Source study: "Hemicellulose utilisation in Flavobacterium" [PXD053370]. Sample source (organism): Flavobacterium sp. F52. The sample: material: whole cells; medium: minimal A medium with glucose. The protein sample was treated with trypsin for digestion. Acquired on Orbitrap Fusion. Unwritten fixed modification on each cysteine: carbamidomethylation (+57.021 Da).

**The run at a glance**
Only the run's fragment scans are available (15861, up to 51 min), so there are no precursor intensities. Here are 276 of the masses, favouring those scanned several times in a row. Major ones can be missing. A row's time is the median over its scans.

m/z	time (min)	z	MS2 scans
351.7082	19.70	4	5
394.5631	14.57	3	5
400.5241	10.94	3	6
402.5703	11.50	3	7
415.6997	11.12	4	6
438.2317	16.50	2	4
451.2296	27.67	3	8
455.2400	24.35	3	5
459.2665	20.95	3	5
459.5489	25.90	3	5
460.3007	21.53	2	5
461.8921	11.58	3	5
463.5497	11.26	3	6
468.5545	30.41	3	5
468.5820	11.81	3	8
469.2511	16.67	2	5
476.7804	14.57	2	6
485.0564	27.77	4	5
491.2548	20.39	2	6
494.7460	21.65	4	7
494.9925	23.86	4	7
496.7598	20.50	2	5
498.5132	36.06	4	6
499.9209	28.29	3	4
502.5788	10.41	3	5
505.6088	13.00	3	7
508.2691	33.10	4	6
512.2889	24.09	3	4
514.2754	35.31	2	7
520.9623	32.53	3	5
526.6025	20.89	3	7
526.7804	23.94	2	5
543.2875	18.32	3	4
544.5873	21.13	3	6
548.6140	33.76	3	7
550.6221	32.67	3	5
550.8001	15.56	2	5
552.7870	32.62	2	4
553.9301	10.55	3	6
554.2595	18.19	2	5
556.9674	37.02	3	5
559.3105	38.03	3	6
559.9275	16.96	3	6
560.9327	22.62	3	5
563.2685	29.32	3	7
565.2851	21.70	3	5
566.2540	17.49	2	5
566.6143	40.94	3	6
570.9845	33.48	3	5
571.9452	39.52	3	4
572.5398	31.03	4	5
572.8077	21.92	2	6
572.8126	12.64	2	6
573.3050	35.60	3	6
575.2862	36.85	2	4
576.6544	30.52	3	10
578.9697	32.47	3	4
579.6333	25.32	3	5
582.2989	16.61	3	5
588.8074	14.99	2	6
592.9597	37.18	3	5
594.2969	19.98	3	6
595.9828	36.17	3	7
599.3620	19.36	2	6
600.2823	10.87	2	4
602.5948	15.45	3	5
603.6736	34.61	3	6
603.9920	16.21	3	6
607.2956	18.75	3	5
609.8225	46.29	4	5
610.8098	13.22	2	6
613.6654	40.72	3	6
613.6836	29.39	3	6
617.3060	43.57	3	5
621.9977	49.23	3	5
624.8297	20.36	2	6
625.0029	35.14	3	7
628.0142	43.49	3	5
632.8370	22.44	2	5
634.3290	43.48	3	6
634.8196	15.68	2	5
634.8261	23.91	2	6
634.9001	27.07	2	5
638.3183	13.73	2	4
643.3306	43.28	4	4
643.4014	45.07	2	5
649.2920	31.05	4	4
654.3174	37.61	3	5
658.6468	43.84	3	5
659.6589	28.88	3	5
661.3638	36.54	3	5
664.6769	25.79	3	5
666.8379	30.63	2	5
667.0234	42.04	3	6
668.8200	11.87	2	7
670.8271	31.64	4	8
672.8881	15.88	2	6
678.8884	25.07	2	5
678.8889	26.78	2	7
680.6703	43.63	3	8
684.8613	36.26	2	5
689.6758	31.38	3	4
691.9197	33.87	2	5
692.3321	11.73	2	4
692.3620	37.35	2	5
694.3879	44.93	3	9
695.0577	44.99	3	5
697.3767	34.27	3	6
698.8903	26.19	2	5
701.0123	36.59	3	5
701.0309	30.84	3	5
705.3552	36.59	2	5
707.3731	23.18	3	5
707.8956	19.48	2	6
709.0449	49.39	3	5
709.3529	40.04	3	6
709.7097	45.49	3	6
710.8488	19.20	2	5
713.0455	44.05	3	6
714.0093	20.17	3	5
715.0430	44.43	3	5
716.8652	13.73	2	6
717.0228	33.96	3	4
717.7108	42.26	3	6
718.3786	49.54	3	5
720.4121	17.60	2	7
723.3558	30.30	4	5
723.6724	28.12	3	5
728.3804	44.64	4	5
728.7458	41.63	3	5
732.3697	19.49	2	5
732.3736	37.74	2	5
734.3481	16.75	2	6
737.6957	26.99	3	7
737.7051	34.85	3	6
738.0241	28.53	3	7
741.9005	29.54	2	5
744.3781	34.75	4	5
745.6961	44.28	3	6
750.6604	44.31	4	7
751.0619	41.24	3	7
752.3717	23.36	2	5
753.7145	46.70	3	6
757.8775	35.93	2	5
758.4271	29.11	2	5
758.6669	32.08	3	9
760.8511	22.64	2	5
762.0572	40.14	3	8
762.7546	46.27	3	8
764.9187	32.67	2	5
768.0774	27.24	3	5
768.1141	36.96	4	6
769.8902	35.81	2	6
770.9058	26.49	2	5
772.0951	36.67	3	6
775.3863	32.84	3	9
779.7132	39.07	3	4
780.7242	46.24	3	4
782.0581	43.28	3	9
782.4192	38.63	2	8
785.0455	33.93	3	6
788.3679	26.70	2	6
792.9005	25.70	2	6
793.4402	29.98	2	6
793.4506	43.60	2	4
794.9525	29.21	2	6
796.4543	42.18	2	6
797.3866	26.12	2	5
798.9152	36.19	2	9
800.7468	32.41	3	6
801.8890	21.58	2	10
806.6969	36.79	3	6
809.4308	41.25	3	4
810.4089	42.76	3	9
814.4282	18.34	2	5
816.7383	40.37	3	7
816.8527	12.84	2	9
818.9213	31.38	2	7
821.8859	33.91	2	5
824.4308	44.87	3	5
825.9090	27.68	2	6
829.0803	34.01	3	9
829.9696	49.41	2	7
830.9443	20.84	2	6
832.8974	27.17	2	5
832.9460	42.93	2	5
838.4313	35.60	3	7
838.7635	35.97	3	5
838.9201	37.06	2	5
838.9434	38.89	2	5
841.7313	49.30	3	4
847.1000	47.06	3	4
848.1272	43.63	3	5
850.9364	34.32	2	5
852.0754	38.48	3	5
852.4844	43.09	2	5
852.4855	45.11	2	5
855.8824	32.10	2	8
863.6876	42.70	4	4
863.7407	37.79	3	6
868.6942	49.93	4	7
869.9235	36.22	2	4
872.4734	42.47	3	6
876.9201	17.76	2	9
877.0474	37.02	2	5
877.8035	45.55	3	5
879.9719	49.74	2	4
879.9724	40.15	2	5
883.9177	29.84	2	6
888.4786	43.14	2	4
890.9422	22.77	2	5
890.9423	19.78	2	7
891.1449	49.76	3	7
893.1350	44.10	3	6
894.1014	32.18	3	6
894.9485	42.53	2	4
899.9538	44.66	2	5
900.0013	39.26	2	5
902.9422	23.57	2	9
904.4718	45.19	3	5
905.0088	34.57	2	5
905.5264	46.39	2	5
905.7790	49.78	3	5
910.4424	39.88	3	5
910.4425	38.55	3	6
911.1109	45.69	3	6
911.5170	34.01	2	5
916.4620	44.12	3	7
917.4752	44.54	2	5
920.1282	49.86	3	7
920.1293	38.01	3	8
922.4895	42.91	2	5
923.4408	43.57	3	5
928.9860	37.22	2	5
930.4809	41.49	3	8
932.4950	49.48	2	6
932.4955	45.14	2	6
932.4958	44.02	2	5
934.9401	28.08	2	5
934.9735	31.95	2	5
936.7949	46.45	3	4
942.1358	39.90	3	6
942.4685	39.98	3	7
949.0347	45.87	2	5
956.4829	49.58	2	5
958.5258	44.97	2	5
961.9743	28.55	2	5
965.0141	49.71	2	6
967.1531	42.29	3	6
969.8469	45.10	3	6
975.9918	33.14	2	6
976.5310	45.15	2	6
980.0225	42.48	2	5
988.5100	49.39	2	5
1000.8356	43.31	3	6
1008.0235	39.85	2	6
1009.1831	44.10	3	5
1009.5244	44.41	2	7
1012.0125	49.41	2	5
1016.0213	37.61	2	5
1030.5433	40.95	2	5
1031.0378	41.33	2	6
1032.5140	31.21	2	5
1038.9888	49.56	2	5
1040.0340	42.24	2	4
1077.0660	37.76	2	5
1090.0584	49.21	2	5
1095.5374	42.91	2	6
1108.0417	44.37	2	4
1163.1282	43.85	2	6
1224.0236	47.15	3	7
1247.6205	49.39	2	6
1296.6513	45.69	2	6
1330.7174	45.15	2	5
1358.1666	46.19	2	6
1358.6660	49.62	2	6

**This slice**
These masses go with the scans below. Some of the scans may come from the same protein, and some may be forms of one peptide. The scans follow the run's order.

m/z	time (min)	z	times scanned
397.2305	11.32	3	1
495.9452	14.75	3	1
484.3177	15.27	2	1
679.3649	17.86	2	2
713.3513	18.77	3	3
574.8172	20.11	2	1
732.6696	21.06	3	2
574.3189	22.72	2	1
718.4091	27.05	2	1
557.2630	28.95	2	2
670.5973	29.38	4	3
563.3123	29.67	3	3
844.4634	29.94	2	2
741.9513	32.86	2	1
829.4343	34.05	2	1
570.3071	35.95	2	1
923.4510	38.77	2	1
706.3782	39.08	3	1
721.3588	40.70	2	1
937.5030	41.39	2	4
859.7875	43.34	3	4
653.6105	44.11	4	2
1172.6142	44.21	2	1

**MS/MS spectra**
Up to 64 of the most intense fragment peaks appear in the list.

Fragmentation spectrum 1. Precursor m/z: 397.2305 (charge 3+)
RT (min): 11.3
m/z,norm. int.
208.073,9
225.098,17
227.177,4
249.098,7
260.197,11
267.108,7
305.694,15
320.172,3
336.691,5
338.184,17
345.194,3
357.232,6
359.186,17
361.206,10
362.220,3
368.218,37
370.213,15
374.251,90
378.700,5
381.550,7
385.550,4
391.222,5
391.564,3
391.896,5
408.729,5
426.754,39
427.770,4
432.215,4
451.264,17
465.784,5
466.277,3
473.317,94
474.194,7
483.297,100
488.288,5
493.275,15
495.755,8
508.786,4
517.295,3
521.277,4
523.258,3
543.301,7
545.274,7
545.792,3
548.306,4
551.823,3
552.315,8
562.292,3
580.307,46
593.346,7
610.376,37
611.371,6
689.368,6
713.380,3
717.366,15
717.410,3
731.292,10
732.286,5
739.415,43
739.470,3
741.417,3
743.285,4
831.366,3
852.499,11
What it could be: {"SHLLEHVAKR": "almost certain"}
Protein: 7,8-dihydroneopterin aldolase (folB, A0AAC9D1I7, Flavobacterium anhuiense)
Assignments: y8(2+) at 483.297; y4 at 473.317; y3 at 374.251; b5 at 580.307; y6 at 739.415; y7(2+) at 426.754; y9(3+) at 368.218; y5 at 610.376; b4 at 451.264; b6(2+) at 359.186; b2 at 225.098; b3 at 338.184; b6 at 717.366; y5(2+) at 305.694; y6(2+) at 370.213; HLLE internal at 493.275; y7 at 852.499; y6-H2O(2+) at 361.206; a5 at 552.315; y5-NH3 at 593.346; EH internal at 267.108; EH-H2O internal at 249.098; a6 at 689.368; precursor-H2O(3+) at 391.222; b3-H2O at 320.172; b5-H2O at 562.292; y9(2+) at 551.823

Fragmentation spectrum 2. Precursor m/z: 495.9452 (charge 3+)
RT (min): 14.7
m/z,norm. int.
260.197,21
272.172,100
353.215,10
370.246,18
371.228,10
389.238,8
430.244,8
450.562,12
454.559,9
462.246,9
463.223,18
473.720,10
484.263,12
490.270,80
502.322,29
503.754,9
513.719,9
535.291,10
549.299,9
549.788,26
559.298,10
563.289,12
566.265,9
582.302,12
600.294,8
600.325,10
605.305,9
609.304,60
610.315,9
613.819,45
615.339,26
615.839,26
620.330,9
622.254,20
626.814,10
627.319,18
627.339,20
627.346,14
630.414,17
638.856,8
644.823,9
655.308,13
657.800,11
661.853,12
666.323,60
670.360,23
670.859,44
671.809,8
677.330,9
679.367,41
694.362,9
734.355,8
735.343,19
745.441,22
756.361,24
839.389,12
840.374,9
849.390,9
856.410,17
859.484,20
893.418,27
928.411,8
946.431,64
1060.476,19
What it could be: {"KQIQENDKLELK": "almost certain"}
Protein: Arginine decarboxylase (speA, A0AAC9D535, Flavobacterium anhuiense)
Assignments: precursor-NH3(3+) at 490.270; b10(2+) at 613.819; y11-NH3(2+) at 670.859; y11(2+) at 679.367; y4 at 502.322; y10(2+)+i at 615.839; y9-H2O(2+) at 549.788; y10(2+) at 615.339; b11(2+) at 670.360; y6 at 745.441; y2 at 260.197; y7 at 859.484; b3 at 370.246; y5 at 630.414; b7 at 856.410; b5 at 627.346; b7-NH3 at 839.389; b11-NH3(2+) at 661.853; y3-H2O at 371.228; b3-NH3 at 353.215; b10-NH3(2+) at 605.305; b5-NH3 at 610.315; b9(2+) at 549.299; y7(2+) at 430.244; y3 at 389.238

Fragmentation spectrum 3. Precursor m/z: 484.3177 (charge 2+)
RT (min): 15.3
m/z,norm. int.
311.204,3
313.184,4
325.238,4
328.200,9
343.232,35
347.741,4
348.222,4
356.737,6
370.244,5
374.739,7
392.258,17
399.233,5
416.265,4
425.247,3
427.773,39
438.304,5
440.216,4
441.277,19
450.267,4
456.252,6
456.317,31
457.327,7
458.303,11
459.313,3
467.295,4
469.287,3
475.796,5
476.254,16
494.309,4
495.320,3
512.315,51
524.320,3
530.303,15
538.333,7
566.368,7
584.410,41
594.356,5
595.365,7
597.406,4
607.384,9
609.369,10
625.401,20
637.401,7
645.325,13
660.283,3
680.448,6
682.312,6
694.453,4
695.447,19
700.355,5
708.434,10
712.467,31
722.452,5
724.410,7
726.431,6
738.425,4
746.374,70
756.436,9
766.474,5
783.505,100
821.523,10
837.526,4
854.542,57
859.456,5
What it could be: {"LAAQKLPVK": "almost certain"}
Protein: Large ribosomal subunit protein uL16 (rplP, A0A1G5J900, Flavobacterium anhuiense)
Assignments: y7 at 783.505; y8 at 854.542; b5 at 512.315; y5 at 584.410; y8(2+) at 427.773; y3 at 343.232; y6 at 712.467; y4 at 456.317; b6 at 625.401; y6-NH3 at 695.447; AQKL internal at 441.277; y7(2+) at 392.258; b8 at 821.523; b6-H2O at 607.384; y6(2+) at 356.737; y7-NH3 at 766.474; AAQK internal at 399.233; QKL internal at 370.244; y4-H2O at 438.304; b7 at 722.452; precursor-NH3(2+) at 475.796; a7 at 694.453; y6-NH3(2+) at 348.222; y8-NH3 at 837.526; a6 at 597.406; QKLP internal at 467.295; b5-H2O at 494.309

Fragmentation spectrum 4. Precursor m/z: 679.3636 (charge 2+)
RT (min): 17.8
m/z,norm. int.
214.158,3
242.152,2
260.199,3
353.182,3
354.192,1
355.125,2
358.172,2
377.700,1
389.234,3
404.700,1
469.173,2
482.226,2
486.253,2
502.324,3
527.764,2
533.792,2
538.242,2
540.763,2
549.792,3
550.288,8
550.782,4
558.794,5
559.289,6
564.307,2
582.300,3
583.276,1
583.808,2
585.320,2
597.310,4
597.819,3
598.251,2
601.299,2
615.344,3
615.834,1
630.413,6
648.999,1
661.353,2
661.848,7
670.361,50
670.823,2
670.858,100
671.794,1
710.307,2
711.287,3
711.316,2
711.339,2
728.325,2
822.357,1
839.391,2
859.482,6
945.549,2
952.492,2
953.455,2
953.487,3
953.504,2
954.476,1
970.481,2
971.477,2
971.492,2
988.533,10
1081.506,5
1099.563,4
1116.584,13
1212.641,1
Compared with scan 2, this peptide measures about 128.10 Da lighter. Shared peaks include scan 2's y2, y3, y4, y5, y7 and y10(2+). Moved by the same mass: that scan's b3 to 242.152 (b2 here), b7 to 728.325 (b6 here).
What it could be: {"QIQENDKLELK": "almost certain"}
Protein: Arginine decarboxylase (speA, A0AAC9D535, Flavobacterium anhuiense)
Assignments: precursor-NH3(2+) at 670.858; precursor-H2O(2+) at 670.361; y9 at 1116.584; y8 at 988.533; y9-NH3(2+) at 550.288; y5 at 630.413; y7 at 859.482; b9-NH3 at 1081.506; y9(2+) at 558.794; b10-H2O(2+) at 597.310; y9-NH3 at 1099.563; y2 at 260.199; y10(2+) at 615.344; a2 at 214.158; y4 at 502.324; b6-NH3 at 711.287; y9-H2O(2+) at 549.792; y3 at 389.234; b3-NH3 at 353.182; NDK internal at 358.172; b9-H2O(2+) at 540.763; b2 at 242.152; b8-NH3+i at 953.504; y8-NH3 at 971.492; b8-NH3 at 952.492; b6 at 728.325; b4-NH3 at 482.226; b6-H2O at 710.307; y8-NH3(2+) at 486.253; b7-NH3 at 839.391; y10-NH3 at 1212.641

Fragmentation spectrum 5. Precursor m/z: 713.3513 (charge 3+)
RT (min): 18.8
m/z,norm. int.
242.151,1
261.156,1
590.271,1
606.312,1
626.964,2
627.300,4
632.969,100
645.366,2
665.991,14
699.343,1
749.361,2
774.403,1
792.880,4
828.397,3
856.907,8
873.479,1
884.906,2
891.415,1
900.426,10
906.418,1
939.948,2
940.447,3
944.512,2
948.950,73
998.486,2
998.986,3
What it could be: {"AAVPSGASTGEHEAVELRDGGK": "almost certain"}
Protein: Enolase (eno, A0A1G5J9T9, Flavobacterium anhuiense)
Assignments: y19(3+) at 632.969; y19(2+) at 948.950; y20(3+) at 665.991; y18(2+) at 900.426; y17(2+) at 856.907; y15(2+) at 792.880; y20(2+)+i at 998.986; y19-NH3(2+) at 940.447; y16(2+) at 828.397; y9 at 944.512; y14(2+) at 749.361; y19-H2O(2+) at 939.948; y6 at 645.366; y20(2+) at 998.486; y7 at 774.403; b3 at 242.151; y3 at 261.156; y8 at 873.479; y18-H2O(2+) at 891.415

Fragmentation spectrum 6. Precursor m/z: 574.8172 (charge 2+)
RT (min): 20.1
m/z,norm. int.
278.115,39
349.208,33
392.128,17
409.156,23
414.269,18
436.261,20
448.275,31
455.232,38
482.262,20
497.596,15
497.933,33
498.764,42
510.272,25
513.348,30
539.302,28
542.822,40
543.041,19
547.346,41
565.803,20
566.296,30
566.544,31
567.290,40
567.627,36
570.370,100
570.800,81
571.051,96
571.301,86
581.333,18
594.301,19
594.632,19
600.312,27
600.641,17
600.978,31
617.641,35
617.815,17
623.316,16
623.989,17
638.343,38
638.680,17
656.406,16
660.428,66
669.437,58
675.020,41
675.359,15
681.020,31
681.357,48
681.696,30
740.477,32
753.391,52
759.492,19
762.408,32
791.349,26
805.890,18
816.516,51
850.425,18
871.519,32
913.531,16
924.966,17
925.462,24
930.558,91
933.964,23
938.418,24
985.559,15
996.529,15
What it could be: {"YNMVAGPIRK": "highly likely"}
Protein: DUF1573 domain containing protein (NU08_2508, A0A444VY44, Flavobacterium anhuiense)
Assignments: y5 at 570.370; b2 at 278.115; y8 at 871.519; y7 at 740.477; y4 at 513.348; precursor-NH3(2+) at 566.296; b3 at 409.156; y8(2+) at 436.261; precursor-H2O(2+) at 565.803; b3-NH3 at 392.128; y9 at 985.559

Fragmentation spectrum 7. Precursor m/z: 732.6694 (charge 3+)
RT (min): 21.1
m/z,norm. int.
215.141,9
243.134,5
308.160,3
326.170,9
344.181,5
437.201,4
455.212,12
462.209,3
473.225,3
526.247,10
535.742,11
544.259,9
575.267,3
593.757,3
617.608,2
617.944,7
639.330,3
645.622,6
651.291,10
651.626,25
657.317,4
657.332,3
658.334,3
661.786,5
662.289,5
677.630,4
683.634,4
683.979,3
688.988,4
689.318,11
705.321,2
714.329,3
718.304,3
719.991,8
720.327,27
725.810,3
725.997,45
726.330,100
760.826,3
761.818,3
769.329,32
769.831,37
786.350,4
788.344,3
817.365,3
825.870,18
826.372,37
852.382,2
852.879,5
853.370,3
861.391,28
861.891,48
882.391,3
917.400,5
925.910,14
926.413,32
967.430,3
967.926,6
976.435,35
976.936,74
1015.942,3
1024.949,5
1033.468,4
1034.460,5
What it could be: not identified

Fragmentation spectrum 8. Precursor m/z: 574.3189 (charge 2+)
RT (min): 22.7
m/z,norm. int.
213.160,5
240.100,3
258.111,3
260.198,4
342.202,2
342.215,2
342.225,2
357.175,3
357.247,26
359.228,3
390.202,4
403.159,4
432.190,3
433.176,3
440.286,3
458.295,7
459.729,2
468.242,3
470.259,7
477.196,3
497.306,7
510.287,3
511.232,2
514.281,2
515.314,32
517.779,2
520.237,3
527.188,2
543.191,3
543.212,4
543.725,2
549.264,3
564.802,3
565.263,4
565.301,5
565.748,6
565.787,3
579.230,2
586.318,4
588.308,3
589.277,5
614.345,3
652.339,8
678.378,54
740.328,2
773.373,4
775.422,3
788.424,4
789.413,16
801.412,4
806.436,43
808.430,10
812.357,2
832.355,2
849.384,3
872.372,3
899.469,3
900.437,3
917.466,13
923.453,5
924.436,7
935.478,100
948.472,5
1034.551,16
What it could be: {"LVEQYGTPLK": "almost certain"}
Protein: Arginine decarboxylase (speA, A0AAC9D535, Flavobacterium anhuiense)
Assignments: y8 at 935.478; y6 at 678.378; y7 at 806.436; y5 at 515.314; y3 at 357.247; y9 at 1034.551; y7-NH3 at 789.413; y8-H2O at 917.466; y4 at 458.295; y5-H2O at 497.306; b4 at 470.259; b2 at 213.160; y2 at 260.198; y7-H2O at 788.424; b7-H2O at 773.373; VEQ internal at 357.175; y8(2+) at 468.242; VEQY internal at 520.237; y4-H2O at 440.286; y8-NH3(2+) at 459.729; b3 at 342.202; y9(2+) at 517.779

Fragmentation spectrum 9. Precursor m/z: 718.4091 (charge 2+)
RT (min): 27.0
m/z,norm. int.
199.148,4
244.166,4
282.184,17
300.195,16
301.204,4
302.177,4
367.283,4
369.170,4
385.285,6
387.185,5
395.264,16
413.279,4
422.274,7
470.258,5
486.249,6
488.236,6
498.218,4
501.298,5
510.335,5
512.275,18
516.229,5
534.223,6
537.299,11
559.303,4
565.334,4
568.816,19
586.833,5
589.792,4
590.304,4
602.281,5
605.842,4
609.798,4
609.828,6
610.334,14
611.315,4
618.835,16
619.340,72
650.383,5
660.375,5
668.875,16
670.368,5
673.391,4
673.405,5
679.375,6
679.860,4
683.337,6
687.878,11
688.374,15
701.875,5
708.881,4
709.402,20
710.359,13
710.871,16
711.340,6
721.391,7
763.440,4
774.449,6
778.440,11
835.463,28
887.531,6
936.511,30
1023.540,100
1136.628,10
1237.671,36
What it could be: {"VVTISTGQIDFKK": "almost certain"}
Protein: Thioesterase superfamily protein (NU08_4177, A0A444VT11, Flavobacterium anhuiense)
Assignments: y9 at 1023.540; y11(2+) at 619.340; y11 at 1237.671; y8 at 936.511; y7 at 835.463; precursor-H2O(2+) at 709.402; y10(2+) at 568.816; y9(2+) at 512.275; y12(2+) at 668.875; b4-H2O at 395.264; y11-H2O(2+) at 610.334; y6 at 778.440; y4 at 537.299; y10 at 1136.628; y3 at 422.274; y5 at 650.383

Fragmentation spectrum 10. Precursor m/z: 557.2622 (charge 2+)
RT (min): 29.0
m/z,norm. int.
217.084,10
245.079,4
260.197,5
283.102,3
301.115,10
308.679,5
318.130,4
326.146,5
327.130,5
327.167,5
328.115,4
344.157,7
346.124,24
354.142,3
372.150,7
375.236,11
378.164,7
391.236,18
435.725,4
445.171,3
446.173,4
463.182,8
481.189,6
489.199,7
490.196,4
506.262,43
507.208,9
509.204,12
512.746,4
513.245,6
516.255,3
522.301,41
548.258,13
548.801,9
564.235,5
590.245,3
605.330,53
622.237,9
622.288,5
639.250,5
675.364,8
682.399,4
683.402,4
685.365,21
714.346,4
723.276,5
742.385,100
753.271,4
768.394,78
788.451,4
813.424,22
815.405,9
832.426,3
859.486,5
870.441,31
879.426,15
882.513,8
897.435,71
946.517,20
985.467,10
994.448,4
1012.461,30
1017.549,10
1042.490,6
What it could be: {"TDEYVDMLK": "highly likely"}
Assignments: y6 at 768.394; y7 at 897.435; y5 at 605.330; y4 at 506.262; y8 at 1012.461; b3 at 346.124; y3 at 391.236; y7-H2O at 879.426; precursor-H2O(2+) at 548.258; YVDM internal at 509.204; b2 at 217.084; DEYV internal at 507.208; YVD internal at 378.164; y2 at 260.197; b6 at 723.276; b3-H2O at 328.115; y8-H2O at 994.448; a3 at 318.130; b5-H2O at 590.245

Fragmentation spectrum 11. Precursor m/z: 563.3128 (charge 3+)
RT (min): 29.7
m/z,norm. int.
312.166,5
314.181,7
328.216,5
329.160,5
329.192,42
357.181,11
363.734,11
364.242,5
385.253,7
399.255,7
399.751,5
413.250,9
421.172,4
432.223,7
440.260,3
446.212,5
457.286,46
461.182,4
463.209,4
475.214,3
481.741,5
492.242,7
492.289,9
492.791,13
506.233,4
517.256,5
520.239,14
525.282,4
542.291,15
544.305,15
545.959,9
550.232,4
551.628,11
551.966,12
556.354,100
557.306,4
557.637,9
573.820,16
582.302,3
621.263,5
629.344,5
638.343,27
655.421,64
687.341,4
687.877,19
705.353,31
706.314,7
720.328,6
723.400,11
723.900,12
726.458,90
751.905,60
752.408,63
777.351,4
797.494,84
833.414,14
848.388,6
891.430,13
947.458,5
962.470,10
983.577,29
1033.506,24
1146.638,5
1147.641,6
What it could be: {"GKGAVEYWAAVVKPGR": "almost certain"}
Protein: Large ribosomal subunit protein uL16 (rplP, A0A1G5J900, Flavobacterium anhuiense)
Assignments: y5 at 556.354; y7 at 726.458; y8 at 797.494; y6 at 655.421; y14(2+)+i at 752.408; y14(2+) at 751.905; y4 at 457.286; y3 at 329.192; b7 at 705.353; y9 at 983.577; y11(2+) at 638.343; b10 at 1033.506; y12(2+) at 687.877; y10(2+) at 573.820; b6 at 542.291; y15(3+) at 544.305; b8 at 891.430; y13(2+)+i at 723.900; y7(2+) at 363.734; y13(2+) at 723.400; b9 at 962.470; precursor-NH3(3+) at 557.637; y9(2+) at 492.289; b5 at 413.250; b4 at 314.181; y8(2+) at 399.255; a5 at 385.253; y10+i at 1147.641; y6(2+) at 328.216; y11-H2O(2+) at 629.344; y3-NH3 at 312.166; b9(2+) at 481.741; b10(2+) at 517.256; WAA internal at 329.160; y10 at 1146.638; precursor-H2O(3+) at 557.306; b7-H2O at 687.341; y4-NH3 at 440.260

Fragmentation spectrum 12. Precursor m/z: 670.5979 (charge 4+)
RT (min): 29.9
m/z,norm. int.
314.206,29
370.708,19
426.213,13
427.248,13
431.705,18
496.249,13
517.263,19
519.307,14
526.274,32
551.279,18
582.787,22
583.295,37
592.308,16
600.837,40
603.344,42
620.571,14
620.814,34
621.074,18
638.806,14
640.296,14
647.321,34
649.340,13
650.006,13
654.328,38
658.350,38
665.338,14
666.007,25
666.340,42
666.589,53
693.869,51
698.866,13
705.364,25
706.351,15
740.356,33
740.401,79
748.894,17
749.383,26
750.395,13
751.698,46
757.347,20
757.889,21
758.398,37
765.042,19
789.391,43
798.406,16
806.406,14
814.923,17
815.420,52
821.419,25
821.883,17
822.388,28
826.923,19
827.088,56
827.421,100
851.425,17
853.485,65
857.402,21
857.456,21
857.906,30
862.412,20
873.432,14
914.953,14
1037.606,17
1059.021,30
What it could be: none found

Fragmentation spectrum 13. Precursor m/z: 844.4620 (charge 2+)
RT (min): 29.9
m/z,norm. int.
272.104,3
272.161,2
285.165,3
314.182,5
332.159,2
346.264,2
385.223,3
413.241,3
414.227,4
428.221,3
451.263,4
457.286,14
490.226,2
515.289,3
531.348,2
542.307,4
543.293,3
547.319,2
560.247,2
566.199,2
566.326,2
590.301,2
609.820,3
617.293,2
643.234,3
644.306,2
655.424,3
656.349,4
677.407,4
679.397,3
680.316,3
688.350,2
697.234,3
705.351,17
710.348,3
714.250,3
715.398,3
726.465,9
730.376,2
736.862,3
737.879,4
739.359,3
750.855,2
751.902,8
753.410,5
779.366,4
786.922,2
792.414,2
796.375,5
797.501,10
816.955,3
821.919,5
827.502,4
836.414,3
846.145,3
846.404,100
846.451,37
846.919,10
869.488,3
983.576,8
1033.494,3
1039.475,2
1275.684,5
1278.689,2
The same neutral mass as scan 11, in a different charge state and at about the same time. Shared peaks include scan 11's b7, b10, y4, y6, y7, y8, y9 and y14(2+).
What it could be: {"GKGAVEYWAAVVKPGR": "almost certain"}
Protein: Large ribosomal subunit protein uL16 (rplP, A0A1G5J900, Flavobacterium anhuiense)
Assignments: b7 at 705.351; y4 at 457.286; y8 at 797.501; y7 at 726.465; y14(2+) at 751.902; y9 at 983.576; y11 at 1275.684; b4 at 314.182; y6 at 655.424; b10 at 1033.494

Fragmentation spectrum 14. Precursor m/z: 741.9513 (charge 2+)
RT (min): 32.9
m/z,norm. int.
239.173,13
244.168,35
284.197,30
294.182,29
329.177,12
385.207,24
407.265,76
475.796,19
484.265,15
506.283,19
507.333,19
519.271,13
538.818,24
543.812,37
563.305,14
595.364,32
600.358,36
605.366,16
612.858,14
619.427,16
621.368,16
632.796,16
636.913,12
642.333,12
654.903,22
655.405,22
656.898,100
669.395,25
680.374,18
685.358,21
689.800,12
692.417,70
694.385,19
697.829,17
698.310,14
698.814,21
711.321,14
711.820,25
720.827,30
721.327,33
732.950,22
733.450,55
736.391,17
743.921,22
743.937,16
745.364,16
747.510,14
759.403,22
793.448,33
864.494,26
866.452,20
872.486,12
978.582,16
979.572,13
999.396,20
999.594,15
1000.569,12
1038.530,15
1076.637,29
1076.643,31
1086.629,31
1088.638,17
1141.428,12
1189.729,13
What it could be: {"VALLSHDKVLLFK": "almost certain"}
Protein: Lipoprotein (BB050_02635, A0AAC9GIL7, Flavobacterium anhuiense)
Assignments: y11(2+) at 656.898; y3 at 407.265; y12(2+) at 692.417; precursor-NH3(2+) at 733.450; y9(2+) at 543.812; y10(2+) at 600.358; b11(2+) at 595.364; b10 at 1076.643; y9 at 1086.629; b3 at 284.197; y2 at 294.182; b8 at 864.494; b10(2+) at 538.818; precursor-H2O(2+) at 732.950; b7 at 736.391; y5 at 619.427; b6 at 621.368; y8 at 999.594; y6 at 747.510; b11 at 1189.729

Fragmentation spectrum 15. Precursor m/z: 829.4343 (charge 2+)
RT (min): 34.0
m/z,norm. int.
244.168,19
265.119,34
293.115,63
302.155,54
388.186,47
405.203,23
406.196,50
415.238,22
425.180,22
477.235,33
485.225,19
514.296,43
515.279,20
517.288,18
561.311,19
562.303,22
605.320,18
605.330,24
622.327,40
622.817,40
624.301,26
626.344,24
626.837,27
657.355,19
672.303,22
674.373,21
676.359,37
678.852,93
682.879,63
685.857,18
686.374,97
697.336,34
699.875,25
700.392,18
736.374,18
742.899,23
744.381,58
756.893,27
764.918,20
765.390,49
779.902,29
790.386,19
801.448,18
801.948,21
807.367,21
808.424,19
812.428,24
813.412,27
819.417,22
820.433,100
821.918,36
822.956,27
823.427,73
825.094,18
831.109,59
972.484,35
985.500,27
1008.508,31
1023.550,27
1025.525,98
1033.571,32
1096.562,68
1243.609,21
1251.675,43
What it could be: unidentified

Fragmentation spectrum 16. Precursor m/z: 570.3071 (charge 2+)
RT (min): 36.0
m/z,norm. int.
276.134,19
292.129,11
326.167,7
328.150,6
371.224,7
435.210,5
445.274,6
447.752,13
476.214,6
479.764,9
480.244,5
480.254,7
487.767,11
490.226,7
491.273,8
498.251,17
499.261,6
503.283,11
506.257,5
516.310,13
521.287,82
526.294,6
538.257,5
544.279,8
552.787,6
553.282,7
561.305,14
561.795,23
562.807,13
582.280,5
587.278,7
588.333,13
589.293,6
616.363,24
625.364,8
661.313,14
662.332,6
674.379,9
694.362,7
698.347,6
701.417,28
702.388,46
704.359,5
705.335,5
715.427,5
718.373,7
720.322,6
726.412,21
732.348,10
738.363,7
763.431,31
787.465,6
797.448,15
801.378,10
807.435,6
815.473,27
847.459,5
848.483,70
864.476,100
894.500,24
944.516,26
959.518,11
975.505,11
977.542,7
What it could be: {"FQTFIDQLK": "almost certain"}
Protein: DUF3570 domain-containing protein (BB050_03884, A0AAC9D7Q8, Flavobacterium anhuiense)
Assignments: y7 at 864.476; y6 at 763.431; y5 at 616.363; precursor-NH3(2+) at 561.795; b2 at 276.134; precursor-H2O(2+) at 561.305; y8-H2O(2+) at 487.767; y4 at 503.283; y3-NH3 at 371.224; y7-NH3 at 847.459

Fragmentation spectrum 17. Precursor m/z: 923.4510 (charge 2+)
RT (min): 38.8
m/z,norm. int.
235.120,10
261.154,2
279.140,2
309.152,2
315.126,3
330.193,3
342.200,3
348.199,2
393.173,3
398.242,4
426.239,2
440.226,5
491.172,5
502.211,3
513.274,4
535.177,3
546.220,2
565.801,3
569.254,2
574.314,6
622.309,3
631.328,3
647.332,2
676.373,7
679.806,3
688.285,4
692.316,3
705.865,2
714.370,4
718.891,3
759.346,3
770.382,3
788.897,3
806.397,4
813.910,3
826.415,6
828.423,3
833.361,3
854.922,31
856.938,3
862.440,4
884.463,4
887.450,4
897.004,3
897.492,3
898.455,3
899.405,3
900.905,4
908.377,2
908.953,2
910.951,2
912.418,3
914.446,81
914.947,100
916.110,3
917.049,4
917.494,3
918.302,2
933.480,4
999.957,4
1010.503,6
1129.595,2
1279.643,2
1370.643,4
What it could be: {"HPLQSLADAITMEEYK": "about even", "HPLQSLADAITM[Oxidation]EEFK": "about even"}
Assignments (first sequence): precursor-NH3(2+) at 914.947; precursor-H2O(2+) at 914.446; y15(2+) at 854.922; b2 at 235.120; b6 at 676.373; b11(2+) at 574.314; y14(2+) at 806.397; y12 at 1370.643; b9 at 933.480; b8 at 862.440; b3-H2O at 330.193; b11-NH3(2+) at 565.801; b3 at 348.199; b11-H2O at 1129.595

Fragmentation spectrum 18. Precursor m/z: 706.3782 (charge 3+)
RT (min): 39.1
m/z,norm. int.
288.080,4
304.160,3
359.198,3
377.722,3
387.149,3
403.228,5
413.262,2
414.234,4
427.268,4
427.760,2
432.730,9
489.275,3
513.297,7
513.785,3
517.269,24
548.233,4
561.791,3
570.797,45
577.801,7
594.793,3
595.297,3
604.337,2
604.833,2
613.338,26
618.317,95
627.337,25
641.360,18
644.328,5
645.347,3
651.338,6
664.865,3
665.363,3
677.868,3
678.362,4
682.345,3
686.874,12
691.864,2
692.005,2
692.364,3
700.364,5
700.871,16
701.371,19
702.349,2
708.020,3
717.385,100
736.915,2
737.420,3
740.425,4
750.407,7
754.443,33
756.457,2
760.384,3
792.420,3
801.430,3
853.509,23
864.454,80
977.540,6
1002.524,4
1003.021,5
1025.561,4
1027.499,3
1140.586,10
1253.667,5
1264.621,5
What it could be: {"IGDKVQLVGDDLFVTNVER": "almost certain"}
Protein: a variant or close relative of Enolase (eno, A0A1G5J9T9, Flavobacterium anhuiense)
Assignments: y6 at 717.385; y5 at 618.317; y7 at 864.454; b11(2+) at 570.797; b7 at 754.443; b12(2+) at 627.337; y4 at 517.269; b8 at 853.509; b13(2+)+i at 701.371; b6 at 641.360; b13(2+) at 700.871; b11 at 1140.586; y7(2+) at 432.730; b5 at 513.297; b14(2+) at 750.407; y8 at 977.540; precursor-H2O(3+) at 700.364; b12 at 1253.667; y18(2+)+i at 1003.021; y11 at 1264.621; y3 at 403.228; b4 at 414.234; b10 at 1025.561; y18(2+) at 1002.524; GDD internal at 288.080; y6(2+) at 359.198; y10-H2O(2+) at 595.297; y8(2+) at 489.275; y2 at 304.160; y12(2+) at 682.345; b13-NH3(2+) at 692.364; VGDD internal at 387.149; b11-H2O(2+) at 561.791; b15-NH3(2+) at 792.420; b7(2+) at 377.722; b7-NH3 at 737.420; b13-H2O(2+) at 691.864

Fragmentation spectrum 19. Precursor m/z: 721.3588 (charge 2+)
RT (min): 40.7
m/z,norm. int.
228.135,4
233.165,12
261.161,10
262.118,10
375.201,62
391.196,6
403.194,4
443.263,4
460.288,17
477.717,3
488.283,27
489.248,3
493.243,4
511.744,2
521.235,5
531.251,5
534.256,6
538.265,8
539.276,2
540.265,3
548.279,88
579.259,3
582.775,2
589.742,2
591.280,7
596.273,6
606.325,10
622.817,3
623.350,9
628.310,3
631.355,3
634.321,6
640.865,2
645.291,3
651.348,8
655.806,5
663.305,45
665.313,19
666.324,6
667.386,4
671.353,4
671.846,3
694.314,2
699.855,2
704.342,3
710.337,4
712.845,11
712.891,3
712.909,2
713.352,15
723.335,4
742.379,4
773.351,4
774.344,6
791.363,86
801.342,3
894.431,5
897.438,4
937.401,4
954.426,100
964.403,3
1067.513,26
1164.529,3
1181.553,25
What it could be: {"IFNLYQDPFER": "almost certain"}
Protein: Sulfatase (NU08_0747, A0A444W243, Flavobacterium anhuiense)
Assignments: y7 at 954.426; y4 at 548.279; y6 at 791.363; b3 at 375.201; y5 at 663.305; b4 at 488.283; y8 at 1067.513; y9 at 1181.553; a4 at 460.288; precursor-NH3(2+)+i at 713.352; a2 at 233.165; precursor-NH3(2+) at 712.845; b2 at 261.161; FN internal at 262.118; a5 at 623.350; FNLY internal at 538.265; b5 at 651.348; y9(2+) at 591.280; b5-NH3 at 634.321; y8(2+) at 534.256; NLY internal at 391.196; y6-NH3 at 774.344; b7 at 894.431; y4-NH3 at 531.251; y10-H2O(2+) at 655.806; NL internal at 228.135; y7-NH3 at 937.401; y6-H2O at 773.351; y7(2+) at 477.717; y5-H2O at 645.291; y9-NH3 at 1164.529

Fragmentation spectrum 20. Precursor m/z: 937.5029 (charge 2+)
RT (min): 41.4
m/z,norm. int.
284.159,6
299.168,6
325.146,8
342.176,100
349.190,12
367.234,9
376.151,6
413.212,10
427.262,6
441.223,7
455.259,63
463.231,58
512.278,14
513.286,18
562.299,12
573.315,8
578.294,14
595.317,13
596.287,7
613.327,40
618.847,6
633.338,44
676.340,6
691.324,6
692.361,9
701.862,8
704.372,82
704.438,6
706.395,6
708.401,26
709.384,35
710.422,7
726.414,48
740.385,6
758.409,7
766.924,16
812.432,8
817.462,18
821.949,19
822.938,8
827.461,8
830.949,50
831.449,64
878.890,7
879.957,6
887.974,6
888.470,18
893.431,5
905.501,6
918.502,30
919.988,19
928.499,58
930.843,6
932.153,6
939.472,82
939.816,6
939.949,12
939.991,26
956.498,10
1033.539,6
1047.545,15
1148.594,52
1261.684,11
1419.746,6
What it could be: {"VNQIGTLTETIAAVNMAK": "almost certain"}
Protein: Enolase (eno, A0A1G5J9T9, Flavobacterium anhuiense)
Assignments: b3 at 342.176; y7 at 704.372; b9-NH3 at 939.472; y16(2+)+i at 831.449; b4 at 455.259; precursor-H2O(2+) at 928.499; y4 at 463.231; y11 at 1148.594; y16(2+) at 830.949; b7 at 726.414; y6 at 633.338; b6 at 613.327; b7-NH3 at 709.384; y9 at 918.502; b7-H2O at 708.401; y16-H2O(2+) at 821.949; y8 at 817.462; y15(2+) at 766.924; y10 at 1047.545; b5 at 512.278; b6-H2O at 595.317; y3 at 349.190; y5 at 562.299; y12 at 1261.684; b9 at 956.498; NQIG internal at 413.212; b3-NH3 at 325.146; y14-NH3(2+) at 701.862; b8 at 827.461; y15-NH3(2+) at 758.409; y17(2+) at 887.974; a4 at 427.262; QIG internal at 299.168; y14 at 1419.746

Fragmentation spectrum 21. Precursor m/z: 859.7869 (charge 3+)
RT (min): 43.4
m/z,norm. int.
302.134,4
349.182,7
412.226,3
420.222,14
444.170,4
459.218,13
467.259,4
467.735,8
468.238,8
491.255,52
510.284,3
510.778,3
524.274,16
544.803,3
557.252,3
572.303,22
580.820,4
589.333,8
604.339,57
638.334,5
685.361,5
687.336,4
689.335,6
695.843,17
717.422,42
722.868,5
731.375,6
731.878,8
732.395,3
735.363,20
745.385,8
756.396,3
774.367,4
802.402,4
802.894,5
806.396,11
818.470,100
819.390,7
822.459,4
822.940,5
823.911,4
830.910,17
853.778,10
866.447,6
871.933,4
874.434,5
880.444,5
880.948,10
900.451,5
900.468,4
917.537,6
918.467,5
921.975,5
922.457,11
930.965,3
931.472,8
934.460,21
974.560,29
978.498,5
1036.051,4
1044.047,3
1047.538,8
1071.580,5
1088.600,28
What it could be: {"SNKEIYAQLIDDVNGVTILAASSR": "about even", "SNKEIYAQLIDDVNGVTLLAASSR": "less likely", "SNKEIYAQIIDDVNGVTILAASSR": "less likely"}
Protein: Large ribosomal subunit protein uL18 (rplR, A0A1G5J855, Flavobacterium anhuiense)
Assignments (first sequence): y8 at 818.470; y6 at 604.339; y5 at 491.255; y7 at 717.422; y10 at 974.560; y11 at 1088.600; b5 at 572.303; b8 at 934.460; b6 at 735.363; b12(2+) at 695.843; b15(2+) at 830.910; b9(2+) at 524.274; y4 at 420.222; b4 at 459.218; b7 at 806.396; b17-NH3(2+) at 922.457; precursor-H2O(3+) at 853.778; b8(2+)+i at 468.238; b13(2+) at 745.385; b9 at 1047.538; b8(2+) at 467.735; y3 at 349.182; y9 at 917.537; b18-H2O(2+) at 978.498; b11(2+) at 638.334; y11-NH3 at 1071.580; b16(2+) at 880.444; y16(2+) at 822.459; b16-NH3(2+) at 871.933; b12-NH3(2+) at 687.336; b10(2+) at 580.820; b14(2+) at 802.402; DDVN internal at 444.170; y11(2+) at 544.803; b19(2+) at 1044.047; b17(2+) at 930.965

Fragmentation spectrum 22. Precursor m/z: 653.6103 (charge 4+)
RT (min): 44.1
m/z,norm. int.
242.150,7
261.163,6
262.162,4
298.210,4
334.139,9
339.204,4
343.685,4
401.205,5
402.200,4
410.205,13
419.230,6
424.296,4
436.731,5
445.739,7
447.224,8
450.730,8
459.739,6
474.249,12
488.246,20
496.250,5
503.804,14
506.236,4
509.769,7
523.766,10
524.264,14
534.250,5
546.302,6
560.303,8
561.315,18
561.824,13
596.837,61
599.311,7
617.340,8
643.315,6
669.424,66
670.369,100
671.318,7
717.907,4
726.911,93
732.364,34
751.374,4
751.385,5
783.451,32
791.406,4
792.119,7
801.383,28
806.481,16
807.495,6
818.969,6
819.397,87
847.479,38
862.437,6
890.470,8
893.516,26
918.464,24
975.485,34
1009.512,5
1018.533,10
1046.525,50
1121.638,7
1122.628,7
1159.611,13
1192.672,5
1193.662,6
What it could be: {"FRQIADSVGAILFADISHPAGLIAK via the M+1 peak": "highly likely"}
Protein: Serine hydroxymethyltransferase (glyA, A0AAC9GLK1, Flavobacterium anhuiense)
Assignments: y13(2+) at 670.369; y14(2+) at 726.911; y7 at 669.424; y12(2+) at 596.837; y17(2+) at 847.479; y15(2+) at 783.451; b7-NH3 at 801.383; y9 at 893.516; y11(2+) at 561.315; y8 at 806.481; y10(2+) at 503.804; FAD internal at 334.139; b8-NH3(2+) at 450.730; LFAD internal at 447.224; y11 at 1121.638; QI internal at 242.150; y16(2+) at 818.969; y12 at 1192.672; PAGL internal at 339.204; y14-H2O(2+) at 717.907; AIL internal at 298.210

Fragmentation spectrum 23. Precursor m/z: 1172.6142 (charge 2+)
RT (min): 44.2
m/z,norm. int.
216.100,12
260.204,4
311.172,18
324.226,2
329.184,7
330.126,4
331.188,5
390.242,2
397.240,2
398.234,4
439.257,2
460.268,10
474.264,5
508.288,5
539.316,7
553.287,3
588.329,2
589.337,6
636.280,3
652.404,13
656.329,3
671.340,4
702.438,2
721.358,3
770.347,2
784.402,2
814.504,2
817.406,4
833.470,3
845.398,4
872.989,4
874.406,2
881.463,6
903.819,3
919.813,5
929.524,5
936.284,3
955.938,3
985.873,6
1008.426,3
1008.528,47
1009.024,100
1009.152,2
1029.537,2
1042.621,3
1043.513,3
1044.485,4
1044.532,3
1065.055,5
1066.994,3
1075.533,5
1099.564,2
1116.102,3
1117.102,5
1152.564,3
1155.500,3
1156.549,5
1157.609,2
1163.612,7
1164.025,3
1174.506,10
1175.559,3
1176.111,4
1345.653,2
What it could be: {"NTIPIIDNYEELDLLQAEIK": "almost certain"}
Protein: Arginine decarboxylase (speA, A0AAC9D535, Flavobacterium anhuiense)
Assignments: y17(2+)+i at 1009.024; y17(2+) at 1008.528; b3-H2O at 311.172; b6 at 652.404; b2 at 216.100; y4 at 460.268; b3 at 329.184; b5 at 539.316; precursor-H2O(2+) at 1163.612; b8 at 881.463; y8 at 929.524; y18(2+) at 1065.055; b10-NH3 at 1156.549; y9 at 1042.621; b9 at 1044.532; y5 at 588.329; IPI internal at 324.226; y7 at 814.504; PIID internal at 439.257

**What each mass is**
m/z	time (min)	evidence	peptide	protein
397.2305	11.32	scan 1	SHLLEHVAKR	folB
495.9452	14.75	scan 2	KQIQENDKLELK	speA
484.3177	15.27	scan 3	LAAQKLPVK	rplP
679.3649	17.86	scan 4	QIQENDKLELK	speA
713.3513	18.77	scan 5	AAVPSGASTGEHEAVELRDGGK	eno
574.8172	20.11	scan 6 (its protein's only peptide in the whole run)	YNMVAGPIRK	DUF1573 domain containing protein (A0A444VY44) (rests on one peptide)
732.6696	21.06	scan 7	unlabelled	-
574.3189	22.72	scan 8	LVEQYGTPLK	speA
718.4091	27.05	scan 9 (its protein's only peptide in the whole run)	VVTISTGQIDFKK	Thioesterase superfamily protein (A0A444VT11) (rests on one peptide)
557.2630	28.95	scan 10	TDEYVDMLK	-
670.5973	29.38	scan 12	unlabelled	-
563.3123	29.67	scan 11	GKGAVEYWAAVVKPGR	rplP
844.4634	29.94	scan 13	GKGAVEYWAAVVKPGR	rplP
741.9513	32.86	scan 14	VALLSHDKVLLFK	Lipoprotein (A0AAC9GIL7)
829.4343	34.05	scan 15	unlabelled	-
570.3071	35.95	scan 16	FQTFIDQLK	DUF3570 domain-containing protein (A0AAC9D7Q8)
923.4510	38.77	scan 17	HPLQSLADAITMEEYK (uncertain)	-
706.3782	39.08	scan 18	IGDKVQLVGDDLFVTNVER	a variant or close relative of eno
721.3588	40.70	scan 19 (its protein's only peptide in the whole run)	IFNLYQDPFER	Sulfatase (A0A444W243) (rests on one peptide)
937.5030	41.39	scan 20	VNQIGTLTETIAAVNMAK	eno
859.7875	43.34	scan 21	SNKEIYAQLIDDVNGVTILAASSR (I or L uncertain)	rplR
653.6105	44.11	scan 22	FRQIADSVGAILFADISHPAGLIAK via the M+1 peak	glyA
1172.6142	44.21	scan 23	NTIPIIDNYEELDLLQAEIK	speA

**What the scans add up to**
- Scans 2, 4, 8 and 23: 4 peptides of Arginine decarboxylase (speA, A0AAC9D535, Flavobacterium anhuiense). These scans cover residues 37-46, 152-171 and 208-219 of its 467 residues.
- Scans 3, 11 and 13: 2 peptides of Large ribosomal subunit protein uL16 (rplP, A0A1G5J900, Flavobacterium anhuiense). These scans cover residues 88-103 and 122-130 of its 141 residues.
- Scans 5, 18 and 20: 3 peptides of Enolase (eno, A0A1G5J9T9, Flavobacterium anhuiense) or of its close relatives.